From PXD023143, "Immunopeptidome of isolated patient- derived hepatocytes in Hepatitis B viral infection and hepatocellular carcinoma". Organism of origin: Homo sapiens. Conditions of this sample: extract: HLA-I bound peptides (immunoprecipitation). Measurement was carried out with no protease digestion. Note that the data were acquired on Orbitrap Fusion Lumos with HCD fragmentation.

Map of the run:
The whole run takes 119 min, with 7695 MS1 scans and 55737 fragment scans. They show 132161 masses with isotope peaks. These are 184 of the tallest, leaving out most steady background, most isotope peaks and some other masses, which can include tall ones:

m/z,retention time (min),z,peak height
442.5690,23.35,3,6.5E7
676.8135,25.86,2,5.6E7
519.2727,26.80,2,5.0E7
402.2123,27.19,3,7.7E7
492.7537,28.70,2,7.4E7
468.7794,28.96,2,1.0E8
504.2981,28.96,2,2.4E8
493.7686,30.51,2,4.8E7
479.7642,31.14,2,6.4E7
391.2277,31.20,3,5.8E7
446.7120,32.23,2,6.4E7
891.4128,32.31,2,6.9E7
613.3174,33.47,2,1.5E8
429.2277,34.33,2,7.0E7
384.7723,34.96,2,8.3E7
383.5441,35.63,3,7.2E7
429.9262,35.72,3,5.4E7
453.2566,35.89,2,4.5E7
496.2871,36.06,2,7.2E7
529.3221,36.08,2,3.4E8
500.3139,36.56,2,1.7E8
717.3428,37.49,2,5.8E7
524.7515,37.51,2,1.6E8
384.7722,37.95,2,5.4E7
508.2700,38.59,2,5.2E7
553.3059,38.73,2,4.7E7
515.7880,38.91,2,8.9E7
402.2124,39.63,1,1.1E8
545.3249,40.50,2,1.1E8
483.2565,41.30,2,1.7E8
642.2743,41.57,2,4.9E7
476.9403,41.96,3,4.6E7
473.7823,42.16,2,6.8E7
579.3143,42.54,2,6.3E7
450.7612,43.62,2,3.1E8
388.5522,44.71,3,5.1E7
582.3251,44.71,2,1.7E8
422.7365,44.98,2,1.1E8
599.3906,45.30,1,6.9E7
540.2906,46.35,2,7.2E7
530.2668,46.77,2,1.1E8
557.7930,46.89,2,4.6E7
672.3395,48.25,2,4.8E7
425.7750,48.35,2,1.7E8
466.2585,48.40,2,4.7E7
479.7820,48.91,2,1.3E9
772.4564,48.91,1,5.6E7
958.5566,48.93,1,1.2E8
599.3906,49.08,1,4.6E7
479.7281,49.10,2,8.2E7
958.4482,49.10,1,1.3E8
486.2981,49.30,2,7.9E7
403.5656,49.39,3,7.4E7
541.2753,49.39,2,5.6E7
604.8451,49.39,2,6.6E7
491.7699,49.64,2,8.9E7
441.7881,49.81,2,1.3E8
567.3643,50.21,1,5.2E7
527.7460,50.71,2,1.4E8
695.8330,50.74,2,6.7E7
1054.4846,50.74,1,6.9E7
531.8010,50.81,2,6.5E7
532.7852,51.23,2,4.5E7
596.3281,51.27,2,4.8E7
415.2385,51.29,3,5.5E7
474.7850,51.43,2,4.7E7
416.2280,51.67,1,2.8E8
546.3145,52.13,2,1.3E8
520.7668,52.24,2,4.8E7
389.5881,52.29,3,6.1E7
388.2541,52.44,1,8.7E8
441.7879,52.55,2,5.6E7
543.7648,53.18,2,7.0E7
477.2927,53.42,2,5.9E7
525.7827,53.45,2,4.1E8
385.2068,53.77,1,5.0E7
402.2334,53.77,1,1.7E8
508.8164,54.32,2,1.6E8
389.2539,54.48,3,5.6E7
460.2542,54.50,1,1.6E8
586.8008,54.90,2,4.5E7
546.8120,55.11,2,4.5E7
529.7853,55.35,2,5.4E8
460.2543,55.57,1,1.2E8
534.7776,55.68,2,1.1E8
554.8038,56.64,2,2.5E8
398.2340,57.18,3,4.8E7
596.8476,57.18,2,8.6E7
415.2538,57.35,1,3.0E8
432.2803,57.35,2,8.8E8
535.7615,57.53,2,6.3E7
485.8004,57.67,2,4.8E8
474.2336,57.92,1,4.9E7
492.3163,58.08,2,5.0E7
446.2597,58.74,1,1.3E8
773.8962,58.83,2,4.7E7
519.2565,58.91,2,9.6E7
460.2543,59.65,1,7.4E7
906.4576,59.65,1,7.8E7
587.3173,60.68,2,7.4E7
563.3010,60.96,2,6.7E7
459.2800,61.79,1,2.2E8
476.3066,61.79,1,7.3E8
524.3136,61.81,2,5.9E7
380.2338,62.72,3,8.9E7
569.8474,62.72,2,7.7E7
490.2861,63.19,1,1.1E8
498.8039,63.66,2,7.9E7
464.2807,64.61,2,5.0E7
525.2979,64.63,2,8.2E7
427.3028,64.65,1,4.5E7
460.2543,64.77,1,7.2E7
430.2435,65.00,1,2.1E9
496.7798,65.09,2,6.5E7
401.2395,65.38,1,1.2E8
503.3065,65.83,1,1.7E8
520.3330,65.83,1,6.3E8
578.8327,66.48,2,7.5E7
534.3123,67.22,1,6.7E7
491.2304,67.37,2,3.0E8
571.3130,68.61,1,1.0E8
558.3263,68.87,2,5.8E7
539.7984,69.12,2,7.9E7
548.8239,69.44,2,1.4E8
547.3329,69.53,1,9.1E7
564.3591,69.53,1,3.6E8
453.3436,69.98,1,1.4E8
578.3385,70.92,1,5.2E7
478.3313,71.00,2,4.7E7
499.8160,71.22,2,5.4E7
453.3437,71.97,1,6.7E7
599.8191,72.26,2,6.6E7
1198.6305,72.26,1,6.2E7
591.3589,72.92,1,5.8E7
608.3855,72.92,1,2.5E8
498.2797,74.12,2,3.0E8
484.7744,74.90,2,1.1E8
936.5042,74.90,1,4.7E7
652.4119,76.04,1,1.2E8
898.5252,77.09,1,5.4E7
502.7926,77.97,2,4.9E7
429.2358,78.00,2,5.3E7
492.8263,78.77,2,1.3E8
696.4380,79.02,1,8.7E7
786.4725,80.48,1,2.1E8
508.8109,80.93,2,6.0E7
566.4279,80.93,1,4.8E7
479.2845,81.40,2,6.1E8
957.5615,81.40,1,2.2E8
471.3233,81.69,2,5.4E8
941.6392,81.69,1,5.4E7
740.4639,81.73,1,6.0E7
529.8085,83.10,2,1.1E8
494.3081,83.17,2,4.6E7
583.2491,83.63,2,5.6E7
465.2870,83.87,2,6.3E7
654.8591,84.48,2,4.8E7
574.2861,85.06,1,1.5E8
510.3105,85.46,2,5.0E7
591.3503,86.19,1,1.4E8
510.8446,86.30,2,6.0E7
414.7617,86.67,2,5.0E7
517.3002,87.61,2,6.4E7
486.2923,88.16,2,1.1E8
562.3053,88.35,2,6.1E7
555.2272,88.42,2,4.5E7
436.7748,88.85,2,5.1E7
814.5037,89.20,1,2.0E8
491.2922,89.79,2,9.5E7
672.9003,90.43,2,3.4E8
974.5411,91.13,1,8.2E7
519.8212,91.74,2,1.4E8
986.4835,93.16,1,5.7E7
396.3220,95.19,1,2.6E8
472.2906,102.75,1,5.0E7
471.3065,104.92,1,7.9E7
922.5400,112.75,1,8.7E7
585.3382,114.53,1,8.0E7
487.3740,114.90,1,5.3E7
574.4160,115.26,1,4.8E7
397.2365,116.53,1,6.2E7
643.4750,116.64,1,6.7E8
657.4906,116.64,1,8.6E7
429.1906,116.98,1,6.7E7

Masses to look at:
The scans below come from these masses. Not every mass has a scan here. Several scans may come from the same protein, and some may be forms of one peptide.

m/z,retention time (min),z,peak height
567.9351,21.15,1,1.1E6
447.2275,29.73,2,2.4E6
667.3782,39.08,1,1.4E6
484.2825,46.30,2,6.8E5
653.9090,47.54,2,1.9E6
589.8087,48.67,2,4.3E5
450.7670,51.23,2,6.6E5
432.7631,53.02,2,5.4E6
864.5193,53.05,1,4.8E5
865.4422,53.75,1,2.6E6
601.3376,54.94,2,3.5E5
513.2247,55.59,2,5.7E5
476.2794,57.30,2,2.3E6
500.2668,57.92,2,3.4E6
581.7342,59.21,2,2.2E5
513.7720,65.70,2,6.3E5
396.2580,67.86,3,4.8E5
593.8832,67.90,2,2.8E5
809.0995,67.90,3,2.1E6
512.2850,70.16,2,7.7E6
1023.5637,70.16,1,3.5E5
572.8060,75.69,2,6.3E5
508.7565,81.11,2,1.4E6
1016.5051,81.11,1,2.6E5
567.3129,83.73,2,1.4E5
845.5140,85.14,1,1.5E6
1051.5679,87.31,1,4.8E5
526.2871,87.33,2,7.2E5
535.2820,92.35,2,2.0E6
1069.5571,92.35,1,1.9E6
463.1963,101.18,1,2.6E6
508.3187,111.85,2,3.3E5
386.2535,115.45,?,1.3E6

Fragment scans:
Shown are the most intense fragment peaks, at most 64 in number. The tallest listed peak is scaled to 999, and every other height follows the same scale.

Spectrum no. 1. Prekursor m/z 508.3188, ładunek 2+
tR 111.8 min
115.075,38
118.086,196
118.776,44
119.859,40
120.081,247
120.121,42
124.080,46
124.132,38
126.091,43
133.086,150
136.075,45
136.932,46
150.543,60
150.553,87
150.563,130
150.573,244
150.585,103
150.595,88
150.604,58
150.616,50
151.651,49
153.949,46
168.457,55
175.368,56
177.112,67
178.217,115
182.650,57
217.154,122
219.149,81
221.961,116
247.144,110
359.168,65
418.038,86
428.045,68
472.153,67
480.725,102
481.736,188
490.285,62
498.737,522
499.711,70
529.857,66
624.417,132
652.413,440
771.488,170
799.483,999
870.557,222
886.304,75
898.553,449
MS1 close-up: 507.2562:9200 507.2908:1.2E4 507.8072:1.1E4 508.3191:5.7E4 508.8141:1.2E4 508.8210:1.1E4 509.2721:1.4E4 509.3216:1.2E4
Explained peaks: no ion series assigned
Possible sequences: unassigned

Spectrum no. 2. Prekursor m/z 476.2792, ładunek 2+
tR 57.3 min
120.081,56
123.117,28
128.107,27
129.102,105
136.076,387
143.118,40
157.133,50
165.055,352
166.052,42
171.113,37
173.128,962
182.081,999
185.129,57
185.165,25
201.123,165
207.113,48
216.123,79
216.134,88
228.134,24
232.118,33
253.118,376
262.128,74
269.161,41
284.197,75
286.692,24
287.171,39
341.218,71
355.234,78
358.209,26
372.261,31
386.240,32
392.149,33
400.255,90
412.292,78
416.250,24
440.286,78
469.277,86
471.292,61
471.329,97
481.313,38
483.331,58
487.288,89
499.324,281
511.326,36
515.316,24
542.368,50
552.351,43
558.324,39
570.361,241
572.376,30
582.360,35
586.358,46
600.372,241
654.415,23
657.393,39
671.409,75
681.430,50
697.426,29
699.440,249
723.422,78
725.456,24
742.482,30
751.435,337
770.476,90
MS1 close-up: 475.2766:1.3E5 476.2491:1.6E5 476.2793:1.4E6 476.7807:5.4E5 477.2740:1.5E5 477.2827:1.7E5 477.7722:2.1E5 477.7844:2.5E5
Explained peaks: 182.081 (y1 +Y) | 253.118 (y2 +A) | 751.435 (y7) | 201.123 (b2 +SI) | 416.250 (b4 +SK) | 487.288 (b5 +A) | 600.372 (b6 +L) | 699.440 (b7 +V) | 770.476 (b8 +A) | 469.277 (b5-H2O) | 582.360 (b6-H2O) | 681.430 (b7-H2O) | 341.218 (b7-H2O 2+) | 173.128 (a2) | 572.376 (a6) | 742.482 (a8) | 143.118 (int(VA-CO)) | 157.133 (int(AL-CO)) | 171.113 (int(VA)) | 185.129 (int(AL)) | 216.134 (int(SK)) | 269.161 (int(SKA-H2O)) | 284.197 (int(ALV)) | 287.171 (int(SKA)) | 355.234 (int(ALVA)) | 400.255 (int(ISKA)) | 412.292 (int(KALV)) | 136.076 (Imm-Y)
Possible sequences: {"SISKALVAY": "firm, 99%"}
Source protein: Small ribosomal subunit protein uS9 (RPS16, P62249)

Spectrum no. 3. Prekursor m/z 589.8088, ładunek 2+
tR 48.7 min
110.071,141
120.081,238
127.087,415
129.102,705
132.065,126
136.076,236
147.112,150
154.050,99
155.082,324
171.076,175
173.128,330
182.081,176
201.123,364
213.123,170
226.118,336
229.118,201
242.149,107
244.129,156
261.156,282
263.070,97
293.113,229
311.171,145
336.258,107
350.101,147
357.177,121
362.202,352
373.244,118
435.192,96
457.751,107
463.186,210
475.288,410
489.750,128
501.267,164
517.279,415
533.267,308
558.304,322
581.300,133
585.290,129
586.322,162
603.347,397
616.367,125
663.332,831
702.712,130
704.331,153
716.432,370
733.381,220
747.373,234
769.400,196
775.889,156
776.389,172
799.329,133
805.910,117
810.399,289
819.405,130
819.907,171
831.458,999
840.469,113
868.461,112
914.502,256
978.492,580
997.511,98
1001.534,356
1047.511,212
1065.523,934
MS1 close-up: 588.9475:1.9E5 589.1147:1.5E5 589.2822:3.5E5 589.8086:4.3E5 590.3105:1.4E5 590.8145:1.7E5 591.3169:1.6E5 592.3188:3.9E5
Explained peaks: 147.112 (y1 +K) | 261.156 (y2 +N) | 362.202 (y3 +T) | 475.288 (y4 +L) | 603.347 (y5 +Q) | 716.432 (y6 +L) | 831.458 (y7 +D) | 978.492 (y8 +M(+15.99)) | 489.750 (y8 2+) | 1065.523 (y9 +S) | 533.267 (y9 2+) | 201.123 (b2 +IS) | 463.186 (b4 +M(+15.99)D) | 704.331 (b6 +LQ) | 129.102 (y1-H2O) | 244.129 (y2-NH3) | 586.322 (y5-NH3) | 457.751 (y8-CH4SO 2+) | 1001.534 (y9-CH4SO) | 1047.511 (y9-H2O) | 501.267 (y9-CH4SO 2+) | 173.128 (a2) | 435.192 (a4) | 581.300 (prec-NH3 2+) | 229.118 (int(DL)) | 242.149 (int(LQ)) | 263.070 (int(M(+15.99)D)) | 350.101 (int(SM(+15.99)D)) | 357.177 (int(DLQ))
Possible sequences: {"ISM(+15.99)DLQLTNK": "firm, 99%"}
Source protein: AP-1 complex subunit beta-1 (AP1B1, Q10567)

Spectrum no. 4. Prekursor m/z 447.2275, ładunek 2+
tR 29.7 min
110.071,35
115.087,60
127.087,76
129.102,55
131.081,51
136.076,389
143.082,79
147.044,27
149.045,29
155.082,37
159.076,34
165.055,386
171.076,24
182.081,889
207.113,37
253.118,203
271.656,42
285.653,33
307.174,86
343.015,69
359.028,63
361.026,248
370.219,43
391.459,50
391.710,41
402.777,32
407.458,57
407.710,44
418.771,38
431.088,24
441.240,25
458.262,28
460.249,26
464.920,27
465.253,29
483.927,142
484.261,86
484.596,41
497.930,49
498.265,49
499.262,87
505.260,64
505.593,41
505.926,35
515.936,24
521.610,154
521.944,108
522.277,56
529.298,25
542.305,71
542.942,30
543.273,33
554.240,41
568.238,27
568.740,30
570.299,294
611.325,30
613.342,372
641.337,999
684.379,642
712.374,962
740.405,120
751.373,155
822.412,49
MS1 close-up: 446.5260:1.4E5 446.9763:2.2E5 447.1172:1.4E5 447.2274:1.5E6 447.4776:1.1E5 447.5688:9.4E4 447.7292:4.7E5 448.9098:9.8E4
Explained peaks: 182.081 (y1 +Y) | 253.118 (y2 +A) | 751.373 (y7) | 822.412 (y8 +A) | 143.082 (b2 +AA) | 370.219 (b4 +AR) | 499.262 (b5 +E) | 570.299 (b6 +A) | 285.653 (b6 2+) | 641.337 (b7 +A) | 712.374 (b8 +A) | 115.087 (a2) | 542.305 (a6) | 613.342 (a7) | 684.379 (a8) | 136.076 (Imm-Y)
Possible sequences: {"AAAREAAAY": "firm, 99%"}
Source protein: Transcription factor GATA-4 (GATA4, P43694)

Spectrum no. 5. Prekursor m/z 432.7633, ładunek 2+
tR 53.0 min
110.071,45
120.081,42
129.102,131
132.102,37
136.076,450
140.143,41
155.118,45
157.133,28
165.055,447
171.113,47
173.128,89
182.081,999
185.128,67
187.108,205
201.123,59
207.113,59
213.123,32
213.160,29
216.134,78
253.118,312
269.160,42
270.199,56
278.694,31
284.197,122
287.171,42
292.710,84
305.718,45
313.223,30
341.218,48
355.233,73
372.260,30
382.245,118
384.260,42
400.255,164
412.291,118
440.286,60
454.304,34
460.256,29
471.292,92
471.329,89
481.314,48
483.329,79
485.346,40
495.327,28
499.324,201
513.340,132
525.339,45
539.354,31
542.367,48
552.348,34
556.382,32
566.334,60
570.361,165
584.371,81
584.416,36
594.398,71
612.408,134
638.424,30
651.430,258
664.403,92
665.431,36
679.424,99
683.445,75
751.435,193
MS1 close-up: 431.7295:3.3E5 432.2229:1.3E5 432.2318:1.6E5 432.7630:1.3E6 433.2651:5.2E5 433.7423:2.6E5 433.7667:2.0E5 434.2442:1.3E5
Against scan 2, the neutral mass is about 87.03 Da lighter. The peaks in common include scan 2's y1, y2 and y7. Moved by the same mass: scan 2's b5 to 400.255 (b4 here), b6 to 513.340 (b5 here), b7 to 612.408 (b6 here), b8 to 683.445 (b7 here).
Explained peaks: 182.081 (y1 +Y) | 253.118 (y2 +A) | 664.403 (y6) | 751.435 (y7 +S) | 201.123 (b2 +IS) | 400.255 (b4 +KA) | 513.340 (b5 +L) | 612.408 (b6 +V) | 683.445 (b7 +A) | 382.245 (b4-H2O) | 495.327 (b5-H2O) | 594.398 (b6-H2O) | 665.431 (b7-H2O) | 173.128 (a2) | 372.260 (a4) | 485.346 (a5) | 584.416 (a6) | 157.133 (int(AL-CO)) | 171.113 (int(VA)) | 185.128 (int(AL)) | 213.160 (int(LV)) | 216.134 (int(SK)) | 269.160 (int(SKA-H2O)) | 284.197 (int(ALV)) | 287.171 (int(SKA)) | 313.223 (int(KAL)) | 355.233 (int(ALVA)) | 412.291 (int(KALV)) | 136.076 (Imm-Y)
Possible sequences: {"ISKALVAY": "firm, 99%"}
Source protein: Small ribosomal subunit protein uS9 (RPS16, P62249)

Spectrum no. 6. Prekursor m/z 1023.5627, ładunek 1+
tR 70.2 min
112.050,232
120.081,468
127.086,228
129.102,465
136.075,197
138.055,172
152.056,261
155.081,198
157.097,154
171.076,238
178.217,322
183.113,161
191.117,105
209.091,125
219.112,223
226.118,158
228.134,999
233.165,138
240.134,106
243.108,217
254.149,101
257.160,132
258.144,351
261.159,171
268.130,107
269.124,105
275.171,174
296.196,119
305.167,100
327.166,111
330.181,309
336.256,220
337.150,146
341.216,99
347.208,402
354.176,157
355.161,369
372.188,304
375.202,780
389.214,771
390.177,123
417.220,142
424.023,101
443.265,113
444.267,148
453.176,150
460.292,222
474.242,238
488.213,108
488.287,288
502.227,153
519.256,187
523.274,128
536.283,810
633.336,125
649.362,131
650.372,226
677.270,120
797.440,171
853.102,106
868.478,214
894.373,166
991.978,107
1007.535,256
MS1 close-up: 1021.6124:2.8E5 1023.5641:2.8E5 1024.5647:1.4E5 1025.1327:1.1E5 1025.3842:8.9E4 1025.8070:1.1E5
Explained peaks: 275.171 (y2 +QK) | 389.214 (y3 +N) | 536.283 (y4 +F) | 649.362 (y5 +I) | 157.097 (b2 +GV) | 228.134 (b3 +A) | 375.202 (b4 +F) | 488.287 (b5 +I) | 257.160 (y2-H2O) | 519.256 (y4-NH3) | 129.102 (a2) | 347.208 (a4) | 460.292 (a5) | 390.177 (int(FNQ)) | 120.081 (Imm-F)
Possible sequences: {"GVAFIFNQK": "firm, 99%"}
Source protein: [F-actin]-monooxygenase MICAL2 (MICAL2, O94851) (or a close relative)

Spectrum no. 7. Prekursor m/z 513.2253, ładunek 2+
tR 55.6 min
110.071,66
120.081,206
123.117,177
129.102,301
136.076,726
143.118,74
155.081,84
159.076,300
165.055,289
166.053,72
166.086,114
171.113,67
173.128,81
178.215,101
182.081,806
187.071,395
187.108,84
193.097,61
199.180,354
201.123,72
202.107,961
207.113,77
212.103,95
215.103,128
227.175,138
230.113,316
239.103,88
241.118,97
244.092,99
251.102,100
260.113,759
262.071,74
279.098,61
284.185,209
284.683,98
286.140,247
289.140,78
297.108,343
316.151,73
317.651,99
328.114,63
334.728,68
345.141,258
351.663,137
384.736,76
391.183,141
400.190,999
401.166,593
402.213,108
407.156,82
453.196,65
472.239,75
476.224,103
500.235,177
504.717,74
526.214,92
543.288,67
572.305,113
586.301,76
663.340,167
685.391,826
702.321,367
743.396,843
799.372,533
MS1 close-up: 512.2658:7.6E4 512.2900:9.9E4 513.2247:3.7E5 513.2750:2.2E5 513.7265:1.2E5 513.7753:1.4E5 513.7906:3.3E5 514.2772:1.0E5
Explained peaks: 182.081 (y1 +Y) | 297.108 (y2 +D) | 526.214 (y4 +TQ) | 187.071 (b2 +DA) | 286.140 (b3 +V) | 401.166 (b4 +D) | 500.235 (b5 +V) | 279.098 (y2-H2O) | 407.156 (y3-H2O) | 159.076 (a2) | 472.239 (a5) | 316.151 (int(DVT)) | 345.141 (int(TQD)) | 136.076 (Imm-Y)
Possible sequences: {"DAVDVTQDY": "firm, 99%"}
Source protein: Peroxisomal targeting signal 1 receptor (PEX5, P50542)

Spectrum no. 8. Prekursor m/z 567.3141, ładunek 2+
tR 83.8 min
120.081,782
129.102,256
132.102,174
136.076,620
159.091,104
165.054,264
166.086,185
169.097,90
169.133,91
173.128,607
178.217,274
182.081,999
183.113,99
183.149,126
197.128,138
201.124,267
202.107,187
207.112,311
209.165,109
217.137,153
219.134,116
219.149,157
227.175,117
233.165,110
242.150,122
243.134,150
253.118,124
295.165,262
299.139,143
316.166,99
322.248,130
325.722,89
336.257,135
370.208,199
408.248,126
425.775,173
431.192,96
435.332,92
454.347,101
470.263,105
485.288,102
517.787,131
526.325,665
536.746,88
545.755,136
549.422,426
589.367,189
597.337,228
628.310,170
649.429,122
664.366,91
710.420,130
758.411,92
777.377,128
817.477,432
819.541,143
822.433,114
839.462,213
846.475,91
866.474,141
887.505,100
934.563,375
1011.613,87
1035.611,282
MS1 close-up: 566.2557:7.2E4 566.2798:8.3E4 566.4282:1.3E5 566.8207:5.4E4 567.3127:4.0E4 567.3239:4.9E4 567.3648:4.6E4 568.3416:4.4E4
Explained peaks: 182.081 (y1 +Y) | 295.165 (y2 +L) | 242.150 (b2 +IQ) | 370.208 (b3 +Q) | 597.337 (b5 +IN) | 710.420 (b6 +I) | 839.462 (b7 +E) | 822.433 (b7-NH3) | 470.263 (int(INIE)) | 136.076 (Imm-Y)
Possible sequences: {"IQQINIELY": "firm, 99%"}
Source protein: Gypsy retrotransposon integrase-like protein 1 (GIN1, Q9NXP7)

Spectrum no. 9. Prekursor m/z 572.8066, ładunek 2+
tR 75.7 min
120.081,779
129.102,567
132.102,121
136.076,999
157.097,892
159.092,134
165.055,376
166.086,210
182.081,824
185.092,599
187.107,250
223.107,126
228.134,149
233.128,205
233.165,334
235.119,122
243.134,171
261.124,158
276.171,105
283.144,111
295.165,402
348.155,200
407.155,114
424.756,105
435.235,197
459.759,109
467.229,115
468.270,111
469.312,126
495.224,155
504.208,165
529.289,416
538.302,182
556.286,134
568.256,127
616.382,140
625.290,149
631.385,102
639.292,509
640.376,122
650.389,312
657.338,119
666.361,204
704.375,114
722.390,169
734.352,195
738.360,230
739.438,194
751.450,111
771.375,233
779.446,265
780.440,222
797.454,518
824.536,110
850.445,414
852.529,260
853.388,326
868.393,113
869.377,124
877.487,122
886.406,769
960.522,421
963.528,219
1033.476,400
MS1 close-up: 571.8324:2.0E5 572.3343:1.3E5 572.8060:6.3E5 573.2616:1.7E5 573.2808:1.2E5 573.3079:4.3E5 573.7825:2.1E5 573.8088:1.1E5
Explained peaks: 182.081 (y1 +Y) | 295.165 (y2 +L) | 650.389 (y5 +KVQ) | 797.454 (y6 +F) | 960.522 (y7 +Y) | 529.289 (y8 2+ +P) | 185.092 (b2 +SP) | 348.155 (b3 +Y) | 495.224 (b4 +F) | 722.390 (b6 +KV) | 850.445 (b7 +Q) | 963.528 (b8 +L) | 704.375 (b6-H2O) | 157.097 (a2) | 467.229 (a4) | 228.134 (int(VQ)) | 233.128 (int(PY-CO)) | 261.124 (int(PY)) | 276.171 (int(FK)) | 469.312 (int(KVQL)) | 538.302 (int(YFKV)) | 120.081 (Imm-F) | 136.076 (Imm-Y)
Possible sequences: {"SPYFKVQLY": "firm, 99%"}
Source protein: Pre-mRNA-splicing factor 38B (PRPF38B, Q5VTL8)
Likely also present: IFDNTFSRF, 2+, precursor 573.78. Ions: 166.086 (y1) | 556.286 (y4) | 657.338 (y5) | 771.375 (y6) | 886.406 (y7) | 1033.476 (y8)

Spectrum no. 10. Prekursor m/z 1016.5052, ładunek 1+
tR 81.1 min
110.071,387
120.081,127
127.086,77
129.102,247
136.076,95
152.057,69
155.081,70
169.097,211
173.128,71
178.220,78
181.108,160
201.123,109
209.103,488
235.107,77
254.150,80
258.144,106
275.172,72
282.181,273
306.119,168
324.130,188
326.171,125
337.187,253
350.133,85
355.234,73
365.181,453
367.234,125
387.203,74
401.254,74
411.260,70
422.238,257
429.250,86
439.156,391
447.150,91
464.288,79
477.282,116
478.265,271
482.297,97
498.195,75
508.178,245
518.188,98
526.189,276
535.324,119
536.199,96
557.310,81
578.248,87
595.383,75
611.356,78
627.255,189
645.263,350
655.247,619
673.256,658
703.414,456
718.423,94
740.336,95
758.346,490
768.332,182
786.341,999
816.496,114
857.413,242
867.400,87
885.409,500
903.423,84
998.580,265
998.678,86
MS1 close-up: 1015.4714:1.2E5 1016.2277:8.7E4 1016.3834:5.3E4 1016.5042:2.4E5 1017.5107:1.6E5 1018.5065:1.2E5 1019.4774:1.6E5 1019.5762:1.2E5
Explained peaks: 209.103 (b2 +HA) | 324.130 (b3 +D) | 439.156 (b4 +D) | 526.189 (b5 +S) | 673.256 (b6 +F) | 786.341 (b7 +L) | 885.409 (b8 +V) | 508.178 (b5-H2O) | 655.247 (b6-H2O) | 768.332 (b7-H2O) | 867.400 (b8-H2O) | 181.108 (a2) | 498.195 (a5) | 645.263 (a6) | 758.346 (a7) | 857.413 (a8) | 235.107 (int(SF)) | 350.133 (int(DSF)) | 110.071 (Imm-H) | 120.081 (Imm-F)
Possible sequences: {"HADDSFLVL": "firm, 99%"}
Source protein: Protein phosphatase Mn(2+)-dependent 1K (PPM1K, Q8N3J5)

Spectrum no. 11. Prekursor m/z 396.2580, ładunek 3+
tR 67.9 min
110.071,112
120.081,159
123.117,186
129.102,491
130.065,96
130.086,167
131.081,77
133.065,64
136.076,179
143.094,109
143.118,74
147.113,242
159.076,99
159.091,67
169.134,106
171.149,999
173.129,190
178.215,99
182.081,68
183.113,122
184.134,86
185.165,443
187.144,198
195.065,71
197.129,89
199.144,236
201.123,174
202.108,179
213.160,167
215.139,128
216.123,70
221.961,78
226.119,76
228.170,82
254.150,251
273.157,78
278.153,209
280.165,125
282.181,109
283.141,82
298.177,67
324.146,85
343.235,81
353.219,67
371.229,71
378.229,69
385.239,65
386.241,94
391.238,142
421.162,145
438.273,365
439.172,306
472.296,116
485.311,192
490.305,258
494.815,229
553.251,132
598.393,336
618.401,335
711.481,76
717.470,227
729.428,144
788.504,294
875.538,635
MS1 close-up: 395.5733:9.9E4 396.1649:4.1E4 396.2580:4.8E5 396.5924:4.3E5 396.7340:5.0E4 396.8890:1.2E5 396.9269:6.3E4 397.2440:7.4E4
Explained peaks: 147.113 (y1 +K) | 278.153 (y2 +M) | 391.238 (y3 +L) | 490.305 (y4 +V) | 618.401 (y5 +K) | 717.470 (y6 +V) | 788.504 (y7 +A) | 875.538 (y8 +S) | 438.273 (y8 2+) | 494.815 (y9 2+ +L) | 199.144 (b2 +VV) | 129.102 (y1-H2O) | 130.086 (y1-NH3) | 472.296 (y4-H2O) | 386.241 (y7-NH3 2+) | 171.149 (a2) | 371.229 (int(VLSA))
Possible sequences: {"VVLSAVKVLMK": "firm, 99%"}
Source protein: AP-1 complex subunit beta-1 (AP1B1, Q10567) (or a close relative)

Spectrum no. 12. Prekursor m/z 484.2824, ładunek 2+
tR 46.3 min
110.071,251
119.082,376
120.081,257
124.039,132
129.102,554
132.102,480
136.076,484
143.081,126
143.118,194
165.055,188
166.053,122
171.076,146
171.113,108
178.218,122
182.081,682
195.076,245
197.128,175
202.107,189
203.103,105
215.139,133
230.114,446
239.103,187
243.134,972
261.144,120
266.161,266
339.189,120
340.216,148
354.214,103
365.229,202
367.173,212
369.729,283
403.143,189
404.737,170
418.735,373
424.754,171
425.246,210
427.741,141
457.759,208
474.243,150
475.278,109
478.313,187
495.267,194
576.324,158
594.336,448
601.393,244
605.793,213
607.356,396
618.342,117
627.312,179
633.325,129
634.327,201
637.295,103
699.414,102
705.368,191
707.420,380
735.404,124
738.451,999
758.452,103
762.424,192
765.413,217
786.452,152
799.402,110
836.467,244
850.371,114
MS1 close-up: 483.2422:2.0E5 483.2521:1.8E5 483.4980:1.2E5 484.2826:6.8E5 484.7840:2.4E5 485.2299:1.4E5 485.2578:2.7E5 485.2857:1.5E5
Explained peaks: 132.102 (y1 +L) | 261.144 (y2 +E) | 601.393 (y5 +KVL) | 738.451 (y6 +H) | 369.729 (y6 2+) | 230.114 (b2 +TQ) | 367.173 (b3 +H) | 495.267 (b4 +K) | 594.336 (b5 +V) | 707.420 (b6 +L) | 354.214 (b6 2+) | 836.467 (b7 +E) | 418.735 (b7 2+) | 243.134 (y2-H2O) | 424.754 (y7-H2O 2+) | 425.246 (y7-NH3 2+) | 576.324 (b5-H2O) | 475.278 (prec-H2O 2+) | 266.161 (int(HK)) | 365.229 (int(HKV)) | 478.313 (int(HKVL)) | 110.071 (Imm-H)
Possible sequences: {"TQHKVLEL": "firm, 99%"}
Source protein: CCAAT/enhancer-binding protein beta (CEBPB, P17676)

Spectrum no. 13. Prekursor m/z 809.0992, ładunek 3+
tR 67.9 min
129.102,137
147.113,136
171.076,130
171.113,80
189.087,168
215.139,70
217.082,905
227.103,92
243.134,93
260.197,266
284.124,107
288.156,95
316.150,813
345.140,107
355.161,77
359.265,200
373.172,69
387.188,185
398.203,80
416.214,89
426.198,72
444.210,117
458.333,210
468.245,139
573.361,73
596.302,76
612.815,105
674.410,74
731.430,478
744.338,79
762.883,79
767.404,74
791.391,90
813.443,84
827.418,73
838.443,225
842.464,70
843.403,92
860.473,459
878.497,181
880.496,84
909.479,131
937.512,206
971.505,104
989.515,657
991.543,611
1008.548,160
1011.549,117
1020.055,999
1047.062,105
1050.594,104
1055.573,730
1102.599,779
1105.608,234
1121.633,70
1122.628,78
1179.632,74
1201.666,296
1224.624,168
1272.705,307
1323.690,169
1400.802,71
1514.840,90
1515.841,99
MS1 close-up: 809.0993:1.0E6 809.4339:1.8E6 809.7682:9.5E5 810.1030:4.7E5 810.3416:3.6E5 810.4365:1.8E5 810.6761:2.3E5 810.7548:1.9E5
Explained peaks: 147.113 (y1 +K) | 260.197 (y2 +I) | 359.265 (y3 +V) | 458.333 (y4 +V) | 573.361 (y5 +D) | 674.410 (y6 +T) | 731.430 (y7 +G) | 860.473 (y8 +E) | 989.515 (y9 +E) | 1102.599 (y10 +L) | 1201.666 (y11 +V) | 1272.705 (y12 +A) | 1400.802 (y13 +K) | 1514.840 (y14 +N) | 878.497 (y16 2+ +LQ) | 991.543 (y18 2+ +PE) | 1020.055 (y19 2+ +G) | 1055.573 (y20 2+ +A) | 217.082 (b2 +TD) | 316.150 (b3 +V) | 387.188 (b4 +A) | 444.210 (b5 +G) | 1224.624 (b12) | 612.815 (b12 2+) | 1323.690 (b13 +V) | 129.102 (y1-H2O) | 842.464 (y8-H2O) | 971.505 (y9-H2O) | 813.443 (y15-NH3 2+) | 1011.549 (y19-NH3 2+) | 1047.062 (y20-NH3 2+) | 426.198 (b5-H2O) | 189.087 (a2) | 288.156 (a3) | 416.214 (a5) | 171.113 (int(VA)) | 215.139 (int(EL-CO)) | 227.103 (int(PE)) | 243.134 (int(EL)) | 284.124 (int(GPE)) | 355.161 (int(AGPE)) | 373.172 (int(GTDV)) | 468.245 (int(PELQ)) | 1515.841 (y14 iso1)
Possible sequences: {"TDVAGPELQNKAVLEEGTDVVIK": "firm, 99%"}
Source protein: Isoleucine--tRNA ligase, mitochondrial (IARS2, Q9NSE4)

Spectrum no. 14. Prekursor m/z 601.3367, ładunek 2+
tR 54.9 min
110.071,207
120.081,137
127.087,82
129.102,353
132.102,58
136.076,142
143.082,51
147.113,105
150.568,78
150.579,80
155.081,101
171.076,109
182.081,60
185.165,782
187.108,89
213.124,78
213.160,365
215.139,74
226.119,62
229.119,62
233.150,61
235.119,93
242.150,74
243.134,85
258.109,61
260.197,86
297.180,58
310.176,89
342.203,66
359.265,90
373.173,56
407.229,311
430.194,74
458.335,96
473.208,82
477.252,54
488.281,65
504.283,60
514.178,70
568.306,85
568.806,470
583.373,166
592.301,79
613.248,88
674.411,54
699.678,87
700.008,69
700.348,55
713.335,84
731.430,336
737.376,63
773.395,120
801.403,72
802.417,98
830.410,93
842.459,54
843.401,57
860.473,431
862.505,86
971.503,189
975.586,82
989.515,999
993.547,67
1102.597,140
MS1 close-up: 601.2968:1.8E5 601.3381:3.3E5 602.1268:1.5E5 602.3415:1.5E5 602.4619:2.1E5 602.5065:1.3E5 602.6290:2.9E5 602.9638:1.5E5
Compared with scan 13, this peptide measures about 1223.62 Da lighter. The peaks in common include that scan's y2, y3, y4, y6, y7, y8, y9 and y10.
Explained peaks: 147.113 (y1 +K) | 260.197 (y2 +I) | 359.265 (y3 +V) | 458.335 (y4 +V) | 674.411 (y6 +TD) | 731.430 (y7 +G) | 860.473 (y8 +E) | 989.515 (y9 +E) | 1102.597 (y10 +L) | 213.160 (b2 +VL) | 342.203 (b3 +E) | 129.102 (y1-H2O) | 842.459 (y8-H2O) | 971.503 (y9-H2O) | 185.165 (a2) | 215.139 (int(LE-CO)) | 243.134 (int(LE)) | 373.173 (int(GTDV))
Possible sequences: {"VLEEGTDVVIK": "firm, 99%"}
Source protein: Isoleucine--tRNA ligase, mitochondrial (IARS2, Q9NSE4)

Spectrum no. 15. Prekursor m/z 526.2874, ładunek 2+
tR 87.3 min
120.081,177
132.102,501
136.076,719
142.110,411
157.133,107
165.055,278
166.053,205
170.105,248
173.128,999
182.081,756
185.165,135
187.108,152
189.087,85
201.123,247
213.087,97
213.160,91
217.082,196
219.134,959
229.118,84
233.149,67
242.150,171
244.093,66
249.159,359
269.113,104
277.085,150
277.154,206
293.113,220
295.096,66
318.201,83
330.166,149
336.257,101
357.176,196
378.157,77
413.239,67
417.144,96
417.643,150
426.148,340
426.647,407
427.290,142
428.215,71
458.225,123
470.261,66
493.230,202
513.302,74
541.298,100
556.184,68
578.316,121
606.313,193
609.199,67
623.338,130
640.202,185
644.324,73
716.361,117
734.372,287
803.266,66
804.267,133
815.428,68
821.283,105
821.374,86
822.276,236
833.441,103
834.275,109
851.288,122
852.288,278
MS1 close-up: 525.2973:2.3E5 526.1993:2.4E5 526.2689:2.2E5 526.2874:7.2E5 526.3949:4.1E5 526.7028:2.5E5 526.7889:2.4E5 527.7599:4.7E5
Explained peaks: 132.102 (y1 +L) | 219.134 (y2 +S) | 318.201 (y3 +V) | 277.154 (b2 +YL) | 493.230 (b4 +TD) | 606.313 (b5 +L) | 734.372 (b6 +Q) | 833.441 (b7 +V) | 201.123 (y2-H2O) | 716.361 (b6-H2O) | 815.428 (b7-H2O) | 249.159 (a2) | 578.316 (a5) | 330.166 (int(LTD)) | 357.176 (int(DLQ)) | 458.225 (int(TDLQ)) | 136.076 (Imm-Y)
Possible sequences: {"YLTDLQVSL": "firm, 99%"}
Source protein: Nuclear factor erythroid 2-related factor 3 (NFE2L3, Q9Y4A8)

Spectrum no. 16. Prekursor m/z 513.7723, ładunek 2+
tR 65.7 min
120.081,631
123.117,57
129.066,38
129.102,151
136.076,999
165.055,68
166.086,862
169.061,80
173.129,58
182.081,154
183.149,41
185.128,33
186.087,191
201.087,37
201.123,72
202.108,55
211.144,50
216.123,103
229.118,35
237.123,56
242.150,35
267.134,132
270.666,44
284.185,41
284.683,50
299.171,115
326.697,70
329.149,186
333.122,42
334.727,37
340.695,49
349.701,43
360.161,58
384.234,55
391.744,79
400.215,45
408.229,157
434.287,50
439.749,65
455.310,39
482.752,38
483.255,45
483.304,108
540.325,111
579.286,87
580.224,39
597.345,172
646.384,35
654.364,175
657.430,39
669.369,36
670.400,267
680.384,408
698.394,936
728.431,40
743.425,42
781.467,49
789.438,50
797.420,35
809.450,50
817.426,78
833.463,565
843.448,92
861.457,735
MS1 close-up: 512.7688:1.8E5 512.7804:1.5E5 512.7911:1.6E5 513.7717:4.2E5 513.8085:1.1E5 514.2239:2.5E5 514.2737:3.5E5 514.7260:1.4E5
Explained peaks: 166.086 (y1 +F) | 329.149 (y2 +Y) | 384.234 (b3 +RLN) | 483.304 (b4 +V) | 540.325 (b5 +G) | 270.666 (b5 2+) | 597.345 (b6 +G) | 698.394 (b7 +T) | 349.701 (b7 2+) | 861.457 (b8 +Y) | 680.384 (b7-H2O) | 340.695 (b7-H2O 2+) | 843.448 (b8-H2O) | 455.310 (a4) | 670.400 (a7) | 833.463 (a8) | 120.081 (Imm-F) | 136.076 (Imm-Y)
Possible sequences: {"RLNVGGTYF": "firm, 99%"}
Source protein: BTB/POZ domain-containing protein KCTD2 (KCTD2, Q14681) (or a close relative)

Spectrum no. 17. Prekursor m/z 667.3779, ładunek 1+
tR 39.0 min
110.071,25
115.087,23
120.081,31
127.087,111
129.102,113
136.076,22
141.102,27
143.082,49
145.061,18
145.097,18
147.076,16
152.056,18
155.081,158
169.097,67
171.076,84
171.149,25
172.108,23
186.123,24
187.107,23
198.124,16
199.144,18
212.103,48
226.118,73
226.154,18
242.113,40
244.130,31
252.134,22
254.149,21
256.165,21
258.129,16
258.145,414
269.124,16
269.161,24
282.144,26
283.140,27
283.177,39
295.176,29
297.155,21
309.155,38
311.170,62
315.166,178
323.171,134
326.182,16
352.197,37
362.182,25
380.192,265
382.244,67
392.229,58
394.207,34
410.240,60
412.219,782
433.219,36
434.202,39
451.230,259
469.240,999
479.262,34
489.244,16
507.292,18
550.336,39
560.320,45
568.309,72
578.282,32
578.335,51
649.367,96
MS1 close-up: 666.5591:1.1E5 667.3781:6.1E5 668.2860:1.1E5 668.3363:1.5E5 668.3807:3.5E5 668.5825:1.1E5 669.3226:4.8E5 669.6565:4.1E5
Explained peaks: 258.145 (y3 +PAA) | 315.166 (y4 +G) | 412.219 (y5 +P) | 469.240 (y6 +G) | 568.309 (y7 +V) | 199.144 (b2 +VV) | 256.165 (b3 +G) | 410.240 (b5 +PG) | 507.292 (b6 +P) | 578.335 (b7 +A) | 143.082 (y2-H2O) | 297.155 (y4-H2O) | 392.229 (b5-H2O) | 560.320 (b7-H2O) | 171.149 (a2) | 382.244 (a5) | 550.336 (a7) | 649.367 (prec-H2O) | 127.087 (int(GP-CO)) | 141.102 (int(PA-CO)) | 155.081 (int(GP)) | 169.097 (int(PA)) | 212.103 (int(GPG)) | 226.118 (int(GPA)) | 252.134 (int(PGP)) | 254.149 (int(VGP)) | 309.155 (int(GPGP)) | 311.170 (int(VGPG)) | 323.171 (int(PGPA))
Possible sequences: {"VVGPGPAA": "firm, 99%"}
Source protein: Oxysterol-binding protein 1 (OSBP, P22059)

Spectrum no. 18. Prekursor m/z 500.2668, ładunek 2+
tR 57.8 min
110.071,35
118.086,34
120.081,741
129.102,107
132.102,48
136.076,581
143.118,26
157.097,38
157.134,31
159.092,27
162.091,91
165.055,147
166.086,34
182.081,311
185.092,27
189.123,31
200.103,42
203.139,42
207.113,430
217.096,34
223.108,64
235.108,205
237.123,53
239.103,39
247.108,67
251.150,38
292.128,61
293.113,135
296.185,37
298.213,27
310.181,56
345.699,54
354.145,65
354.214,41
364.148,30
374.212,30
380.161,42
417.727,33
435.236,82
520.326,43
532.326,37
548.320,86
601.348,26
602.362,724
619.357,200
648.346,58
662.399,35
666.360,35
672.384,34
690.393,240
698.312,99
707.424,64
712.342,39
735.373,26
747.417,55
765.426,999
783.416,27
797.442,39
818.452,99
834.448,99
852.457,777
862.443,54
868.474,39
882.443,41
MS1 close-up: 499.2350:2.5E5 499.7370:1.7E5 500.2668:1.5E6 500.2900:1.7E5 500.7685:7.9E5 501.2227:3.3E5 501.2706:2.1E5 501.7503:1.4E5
Explained peaks: 118.086 (y1 +V) | 189.123 (y2 +A) | 602.362 (y6) | 765.426 (y7 +Y) | 852.457 (y8 +S) | 235.108 (b2 +FS) | 712.342 (b6) | 882.443 (b8 +VA) | 747.417 (y7-H2O) | 374.212 (y7-H2O 2+) | 834.448 (y8-H2O) | 417.727 (y8-H2O 2+) | 217.096 (b2-H2O) | 380.161 (b3-H2O) | 207.113 (a2) | 120.081 (Imm-F) | 136.076 (Imm-Y)
Possible sequences: {"FSYTGRVAV": "firm, 98%"}
Source protein: Kelch-like protein 21 (KLHL21, Q9UJP4)
Likely also present: SPLHLAAQY, 2+, precursor 500.27. Ions: 182.081 (y1) | 185.092 (b2) | 435.236 (b4) | 548.320 (b5) | 619.357 (b6) | 690.393 (b7) | 818.452 (b8)

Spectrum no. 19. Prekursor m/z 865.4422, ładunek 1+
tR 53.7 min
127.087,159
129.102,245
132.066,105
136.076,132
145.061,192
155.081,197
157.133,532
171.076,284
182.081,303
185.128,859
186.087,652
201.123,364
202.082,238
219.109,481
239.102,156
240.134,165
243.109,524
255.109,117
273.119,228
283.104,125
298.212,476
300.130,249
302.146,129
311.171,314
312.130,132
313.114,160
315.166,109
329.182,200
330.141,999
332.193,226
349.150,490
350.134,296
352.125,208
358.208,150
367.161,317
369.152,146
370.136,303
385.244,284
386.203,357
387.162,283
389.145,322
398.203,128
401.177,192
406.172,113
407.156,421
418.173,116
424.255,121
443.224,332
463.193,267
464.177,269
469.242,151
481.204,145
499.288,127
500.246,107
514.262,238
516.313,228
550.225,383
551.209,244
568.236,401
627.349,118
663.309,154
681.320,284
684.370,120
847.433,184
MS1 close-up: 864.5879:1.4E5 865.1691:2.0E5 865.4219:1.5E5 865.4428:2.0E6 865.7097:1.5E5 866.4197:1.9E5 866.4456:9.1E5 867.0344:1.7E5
Explained peaks: 182.081 (y1 +Y) | 239.102 (y2 +G) | 367.161 (y3 +Q) | 481.204 (y5 +GG) | 568.236 (y6 +S) | 681.320 (y7 +I) | 185.128 (b2 +AI) | 298.212 (b3 +I) | 385.244 (b4 +S) | 499.288 (b6 +GG) | 627.349 (b7 +Q) | 684.370 (b8 +G) | 349.150 (y3-H2O) | 406.172 (y4-H2O) | 407.156 (y4-NH3) | 464.177 (y5-NH3) | 550.225 (y6-H2O) | 551.209 (y6-NH3) | 663.309 (y7-H2O) | 424.255 (b5-H2O) | 157.133 (a2) | 847.433 (prec-H2O) | 202.082 (int(SGG)) | 243.109 (int(GGQ)) | 300.130 (int(GGQG)) | 315.166 (int(ISGG)) | 330.141 (int(SGGQ)) | 136.076 (Imm-Y)
Possible sequences: {"AIISGGQGY": "firm, 99%"}
Source protein: Rho guanine nucleotide exchange factor 10-like protein (ARHGEF10L, Q9HCE6)

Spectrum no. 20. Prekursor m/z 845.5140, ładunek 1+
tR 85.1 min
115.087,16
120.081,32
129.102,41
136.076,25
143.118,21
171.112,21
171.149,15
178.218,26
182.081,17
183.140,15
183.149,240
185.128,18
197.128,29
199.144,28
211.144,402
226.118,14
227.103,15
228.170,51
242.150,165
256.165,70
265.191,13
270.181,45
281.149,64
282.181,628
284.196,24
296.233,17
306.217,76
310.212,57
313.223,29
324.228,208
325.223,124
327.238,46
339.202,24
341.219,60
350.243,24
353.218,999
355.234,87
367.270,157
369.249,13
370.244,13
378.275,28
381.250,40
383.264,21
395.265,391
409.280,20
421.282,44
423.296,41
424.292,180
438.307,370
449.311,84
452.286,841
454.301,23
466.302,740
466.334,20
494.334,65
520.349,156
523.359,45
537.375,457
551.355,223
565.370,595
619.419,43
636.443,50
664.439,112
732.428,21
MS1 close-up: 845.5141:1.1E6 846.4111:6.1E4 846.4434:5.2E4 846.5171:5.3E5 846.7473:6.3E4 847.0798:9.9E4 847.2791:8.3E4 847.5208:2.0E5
Explained peaks: 182.081 (y1 +Y) | 281.149 (y2 +V) | 732.428 (y7) | 211.144 (b2 +LP) | 324.228 (b3 +L) | 395.265 (b4 +A) | 466.302 (b5 +A) | 565.370 (b6 +V) | 664.439 (b7 +V) | 183.149 (a2) | 296.233 (a3) | 367.270 (a4) | 438.307 (a5) | 537.375 (a6) | 636.443 (a7) | 242.150 (int(AAV)) | 256.165 (int(LAA)) | 270.181 (int(AVV)) | 282.181 (int(PLA)) | 341.219 (int(AAVV)) | 353.218 (int(PLAA)) | 355.234 (int(LAAV)) | 452.286 (int(PLAAV)) | 551.355 (int(PLAAVV)) | 136.076 (Imm-Y)
Possible sequences: {"LPLAAVVY": "firm, 98%"}
Source protein: Lysophosphatidic acid receptor 5 (LPAR5, Q9H1C0)

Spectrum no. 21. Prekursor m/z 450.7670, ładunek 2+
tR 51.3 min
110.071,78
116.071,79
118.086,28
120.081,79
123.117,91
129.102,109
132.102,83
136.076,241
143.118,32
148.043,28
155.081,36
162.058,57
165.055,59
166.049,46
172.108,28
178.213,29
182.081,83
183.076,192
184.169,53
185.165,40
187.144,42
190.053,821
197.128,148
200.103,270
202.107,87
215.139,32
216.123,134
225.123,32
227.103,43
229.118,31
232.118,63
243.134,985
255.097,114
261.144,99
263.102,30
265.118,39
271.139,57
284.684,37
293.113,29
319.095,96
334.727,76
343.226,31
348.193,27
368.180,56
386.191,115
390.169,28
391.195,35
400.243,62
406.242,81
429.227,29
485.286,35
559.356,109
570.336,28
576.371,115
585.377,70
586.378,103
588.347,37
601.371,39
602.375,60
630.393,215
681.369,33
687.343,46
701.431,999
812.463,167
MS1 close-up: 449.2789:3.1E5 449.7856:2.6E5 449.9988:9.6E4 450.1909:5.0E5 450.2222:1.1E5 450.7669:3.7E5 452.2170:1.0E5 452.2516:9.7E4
Explained peaks: 132.102 (y1 +L) | 559.356 (y5) | 630.393 (y6 +A) | 701.431 (y7 +A) | 200.103 (b2 +AQ) | 271.139 (b3 +A) | 812.463 (y8-NH3) | 406.242 (y8-H2O 2+) | 183.076 (b2-NH3) | 681.369 (b7-NH3) | 172.108 (a2)
Possible sequences: {"AQAASRLAL": "firm, 99%"}
Source protein: Chromobox protein homolog 2 (CBX2, Q14781)

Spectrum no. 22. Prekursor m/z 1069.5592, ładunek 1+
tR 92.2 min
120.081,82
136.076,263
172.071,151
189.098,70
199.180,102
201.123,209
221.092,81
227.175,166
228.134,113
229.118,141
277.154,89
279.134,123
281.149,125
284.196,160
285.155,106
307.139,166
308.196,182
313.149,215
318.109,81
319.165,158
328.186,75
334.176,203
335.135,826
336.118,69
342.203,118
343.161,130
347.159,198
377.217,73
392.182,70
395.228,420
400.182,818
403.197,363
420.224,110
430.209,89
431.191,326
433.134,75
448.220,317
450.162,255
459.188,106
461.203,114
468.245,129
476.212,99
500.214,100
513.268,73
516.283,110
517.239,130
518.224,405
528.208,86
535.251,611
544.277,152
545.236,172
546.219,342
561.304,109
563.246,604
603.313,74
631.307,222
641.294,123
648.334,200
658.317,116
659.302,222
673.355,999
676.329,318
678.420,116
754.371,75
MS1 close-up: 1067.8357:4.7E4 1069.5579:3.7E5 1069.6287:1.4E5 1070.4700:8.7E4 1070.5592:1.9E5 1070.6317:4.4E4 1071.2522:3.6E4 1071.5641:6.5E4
Explained peaks: 281.149 (y2 +VY) | 229.118 (b2 +DI) | 343.161 (b3 +N) | 400.182 (b4 +G) | 563.246 (b5 +Y) | 676.329 (b6 +I) | 545.236 (b5-H2O) | 546.219 (b5-NH3) | 658.317 (b6-H2O) | 659.302 (b6-NH3) | 201.123 (a2) | 535.251 (a5) | 648.334 (a6) | 285.155 (int(ING)) | 334.176 (int(GYI)) | 335.135 (int(NGY)) | 448.220 (int(INGY)) | 136.076 (Imm-Y)
Possible sequences: {"DINGYILVY": "firm, 99%"}
Source protein: GTP-binding protein Rheb (RHEB, Q15382)

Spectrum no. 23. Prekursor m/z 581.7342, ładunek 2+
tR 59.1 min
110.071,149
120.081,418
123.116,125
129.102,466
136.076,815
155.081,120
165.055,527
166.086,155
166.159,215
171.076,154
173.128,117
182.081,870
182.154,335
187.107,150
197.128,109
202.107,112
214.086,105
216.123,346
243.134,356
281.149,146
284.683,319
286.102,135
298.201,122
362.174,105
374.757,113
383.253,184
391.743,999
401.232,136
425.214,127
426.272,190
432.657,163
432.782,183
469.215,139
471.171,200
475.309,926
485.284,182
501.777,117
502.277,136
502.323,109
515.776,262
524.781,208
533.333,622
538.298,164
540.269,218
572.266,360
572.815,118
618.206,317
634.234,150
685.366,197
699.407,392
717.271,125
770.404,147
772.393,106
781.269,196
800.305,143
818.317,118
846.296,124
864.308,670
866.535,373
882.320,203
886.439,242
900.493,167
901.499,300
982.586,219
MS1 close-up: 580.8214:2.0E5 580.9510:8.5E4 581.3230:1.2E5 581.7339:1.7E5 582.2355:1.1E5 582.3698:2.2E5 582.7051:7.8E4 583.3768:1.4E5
Explained peaks: 182.081 (y1 +Y) | 281.149 (y2 +V) | 618.206 (b5) | 781.269 (b6 +Y) | 882.320 (b7 +T) | 717.271 (b6-CH4SO) | 818.317 (b7-CH4SO) | 864.308 (b7-H2O) | 136.076 (Imm-Y)
Possible sequences: {"M(+15.99)PEDEYTVY": "firm, 99%"}
Source protein: Vitronectin (VTN, P04004)

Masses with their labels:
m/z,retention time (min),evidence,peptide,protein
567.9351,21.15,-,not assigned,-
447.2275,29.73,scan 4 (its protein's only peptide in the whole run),AAAREAAAY,GATA4 (rests on one peptide)
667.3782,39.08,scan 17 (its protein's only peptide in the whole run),VVGPGPAA,OSBP (rests on one peptide)
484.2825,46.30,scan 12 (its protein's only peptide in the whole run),TQHKVLEL,CEBPB (rests on one peptide)
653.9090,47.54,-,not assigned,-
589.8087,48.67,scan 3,ISM(+15.99)DLQLTNK,AP1B1
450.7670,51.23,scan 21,AQAASRLAL,CBX2
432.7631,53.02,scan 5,ISKALVAY,RPS16
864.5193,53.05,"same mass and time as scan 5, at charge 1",ISKALVAY,RPS16
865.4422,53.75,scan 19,AIISGGQGY,ARHGEF10L
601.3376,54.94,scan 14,VLEEGTDVVIK,IARS2
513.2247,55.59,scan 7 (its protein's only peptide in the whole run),DAVDVTQDY,PEX5 (rests on one peptide)
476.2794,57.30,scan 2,SISKALVAY,RPS16
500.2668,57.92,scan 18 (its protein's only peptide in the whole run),FSYTGRVAV,KLHL21 (rests on one peptide)
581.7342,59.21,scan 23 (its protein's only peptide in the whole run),M(+15.99)PEDEYTVY,VTN (rests on one peptide)
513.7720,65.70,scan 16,RLNVGGTYF,KCTD2 (or a close relative)
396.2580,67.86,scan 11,VVLSAVKVLMK,AP1B1 (or a close relative)
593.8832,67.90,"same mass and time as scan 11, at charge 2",VVLSAVKVLMK,AP1B1 (or a close relative)
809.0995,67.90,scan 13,TDVAGPELQNKAVLEEGTDVVIK,IARS2
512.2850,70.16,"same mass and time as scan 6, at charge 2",GVAFIFNQK,MICAL2 (or a close relative)
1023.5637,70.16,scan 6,GVAFIFNQK,MICAL2 (or a close relative)
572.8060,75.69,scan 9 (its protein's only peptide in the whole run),SPYFKVQLY,PRPF38B (rests on one peptide)
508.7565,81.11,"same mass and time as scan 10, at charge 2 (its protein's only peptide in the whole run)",HADDSFLVL,PPM1K (rests on one peptide)
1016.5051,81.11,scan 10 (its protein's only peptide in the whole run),HADDSFLVL,PPM1K (rests on one peptide)
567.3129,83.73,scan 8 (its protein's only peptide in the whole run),IQQINIELY,GIN1 (rests on one peptide)
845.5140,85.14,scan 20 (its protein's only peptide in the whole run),LPLAAVVY,LPAR5 (rests on one peptide)
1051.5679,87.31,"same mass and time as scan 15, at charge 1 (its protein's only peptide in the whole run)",YLTDLQVSL,NFE2L3 (rests on one peptide)
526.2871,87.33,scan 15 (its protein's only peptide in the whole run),YLTDLQVSL,NFE2L3 (rests on one peptide)
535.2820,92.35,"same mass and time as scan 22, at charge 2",DINGYILVY,RHEB
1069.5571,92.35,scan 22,DINGYILVY,RHEB
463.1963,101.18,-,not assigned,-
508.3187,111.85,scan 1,not assigned,-
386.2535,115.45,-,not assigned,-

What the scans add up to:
- Scans 2 and 5: 2 peptides of Small ribosomal subunit protein uS9 (RPS16, P62249). These scans cover residues 87-95 of its 146 residues.
- Scans 3 and 11: 2 peptides of AP-1 complex subunit beta-1 (AP1B1, Q10567). These scans cover residues 255-265 and 745-754 of its 949 residues. 1 of the peptides could also come from a close relative.
- Scans 13 and 14: 2 peptides of Isoleucine--tRNA ligase, mitochondrial (IARS2, Q9NSE4). These scans cover residues 423-445 of its 1012 residues.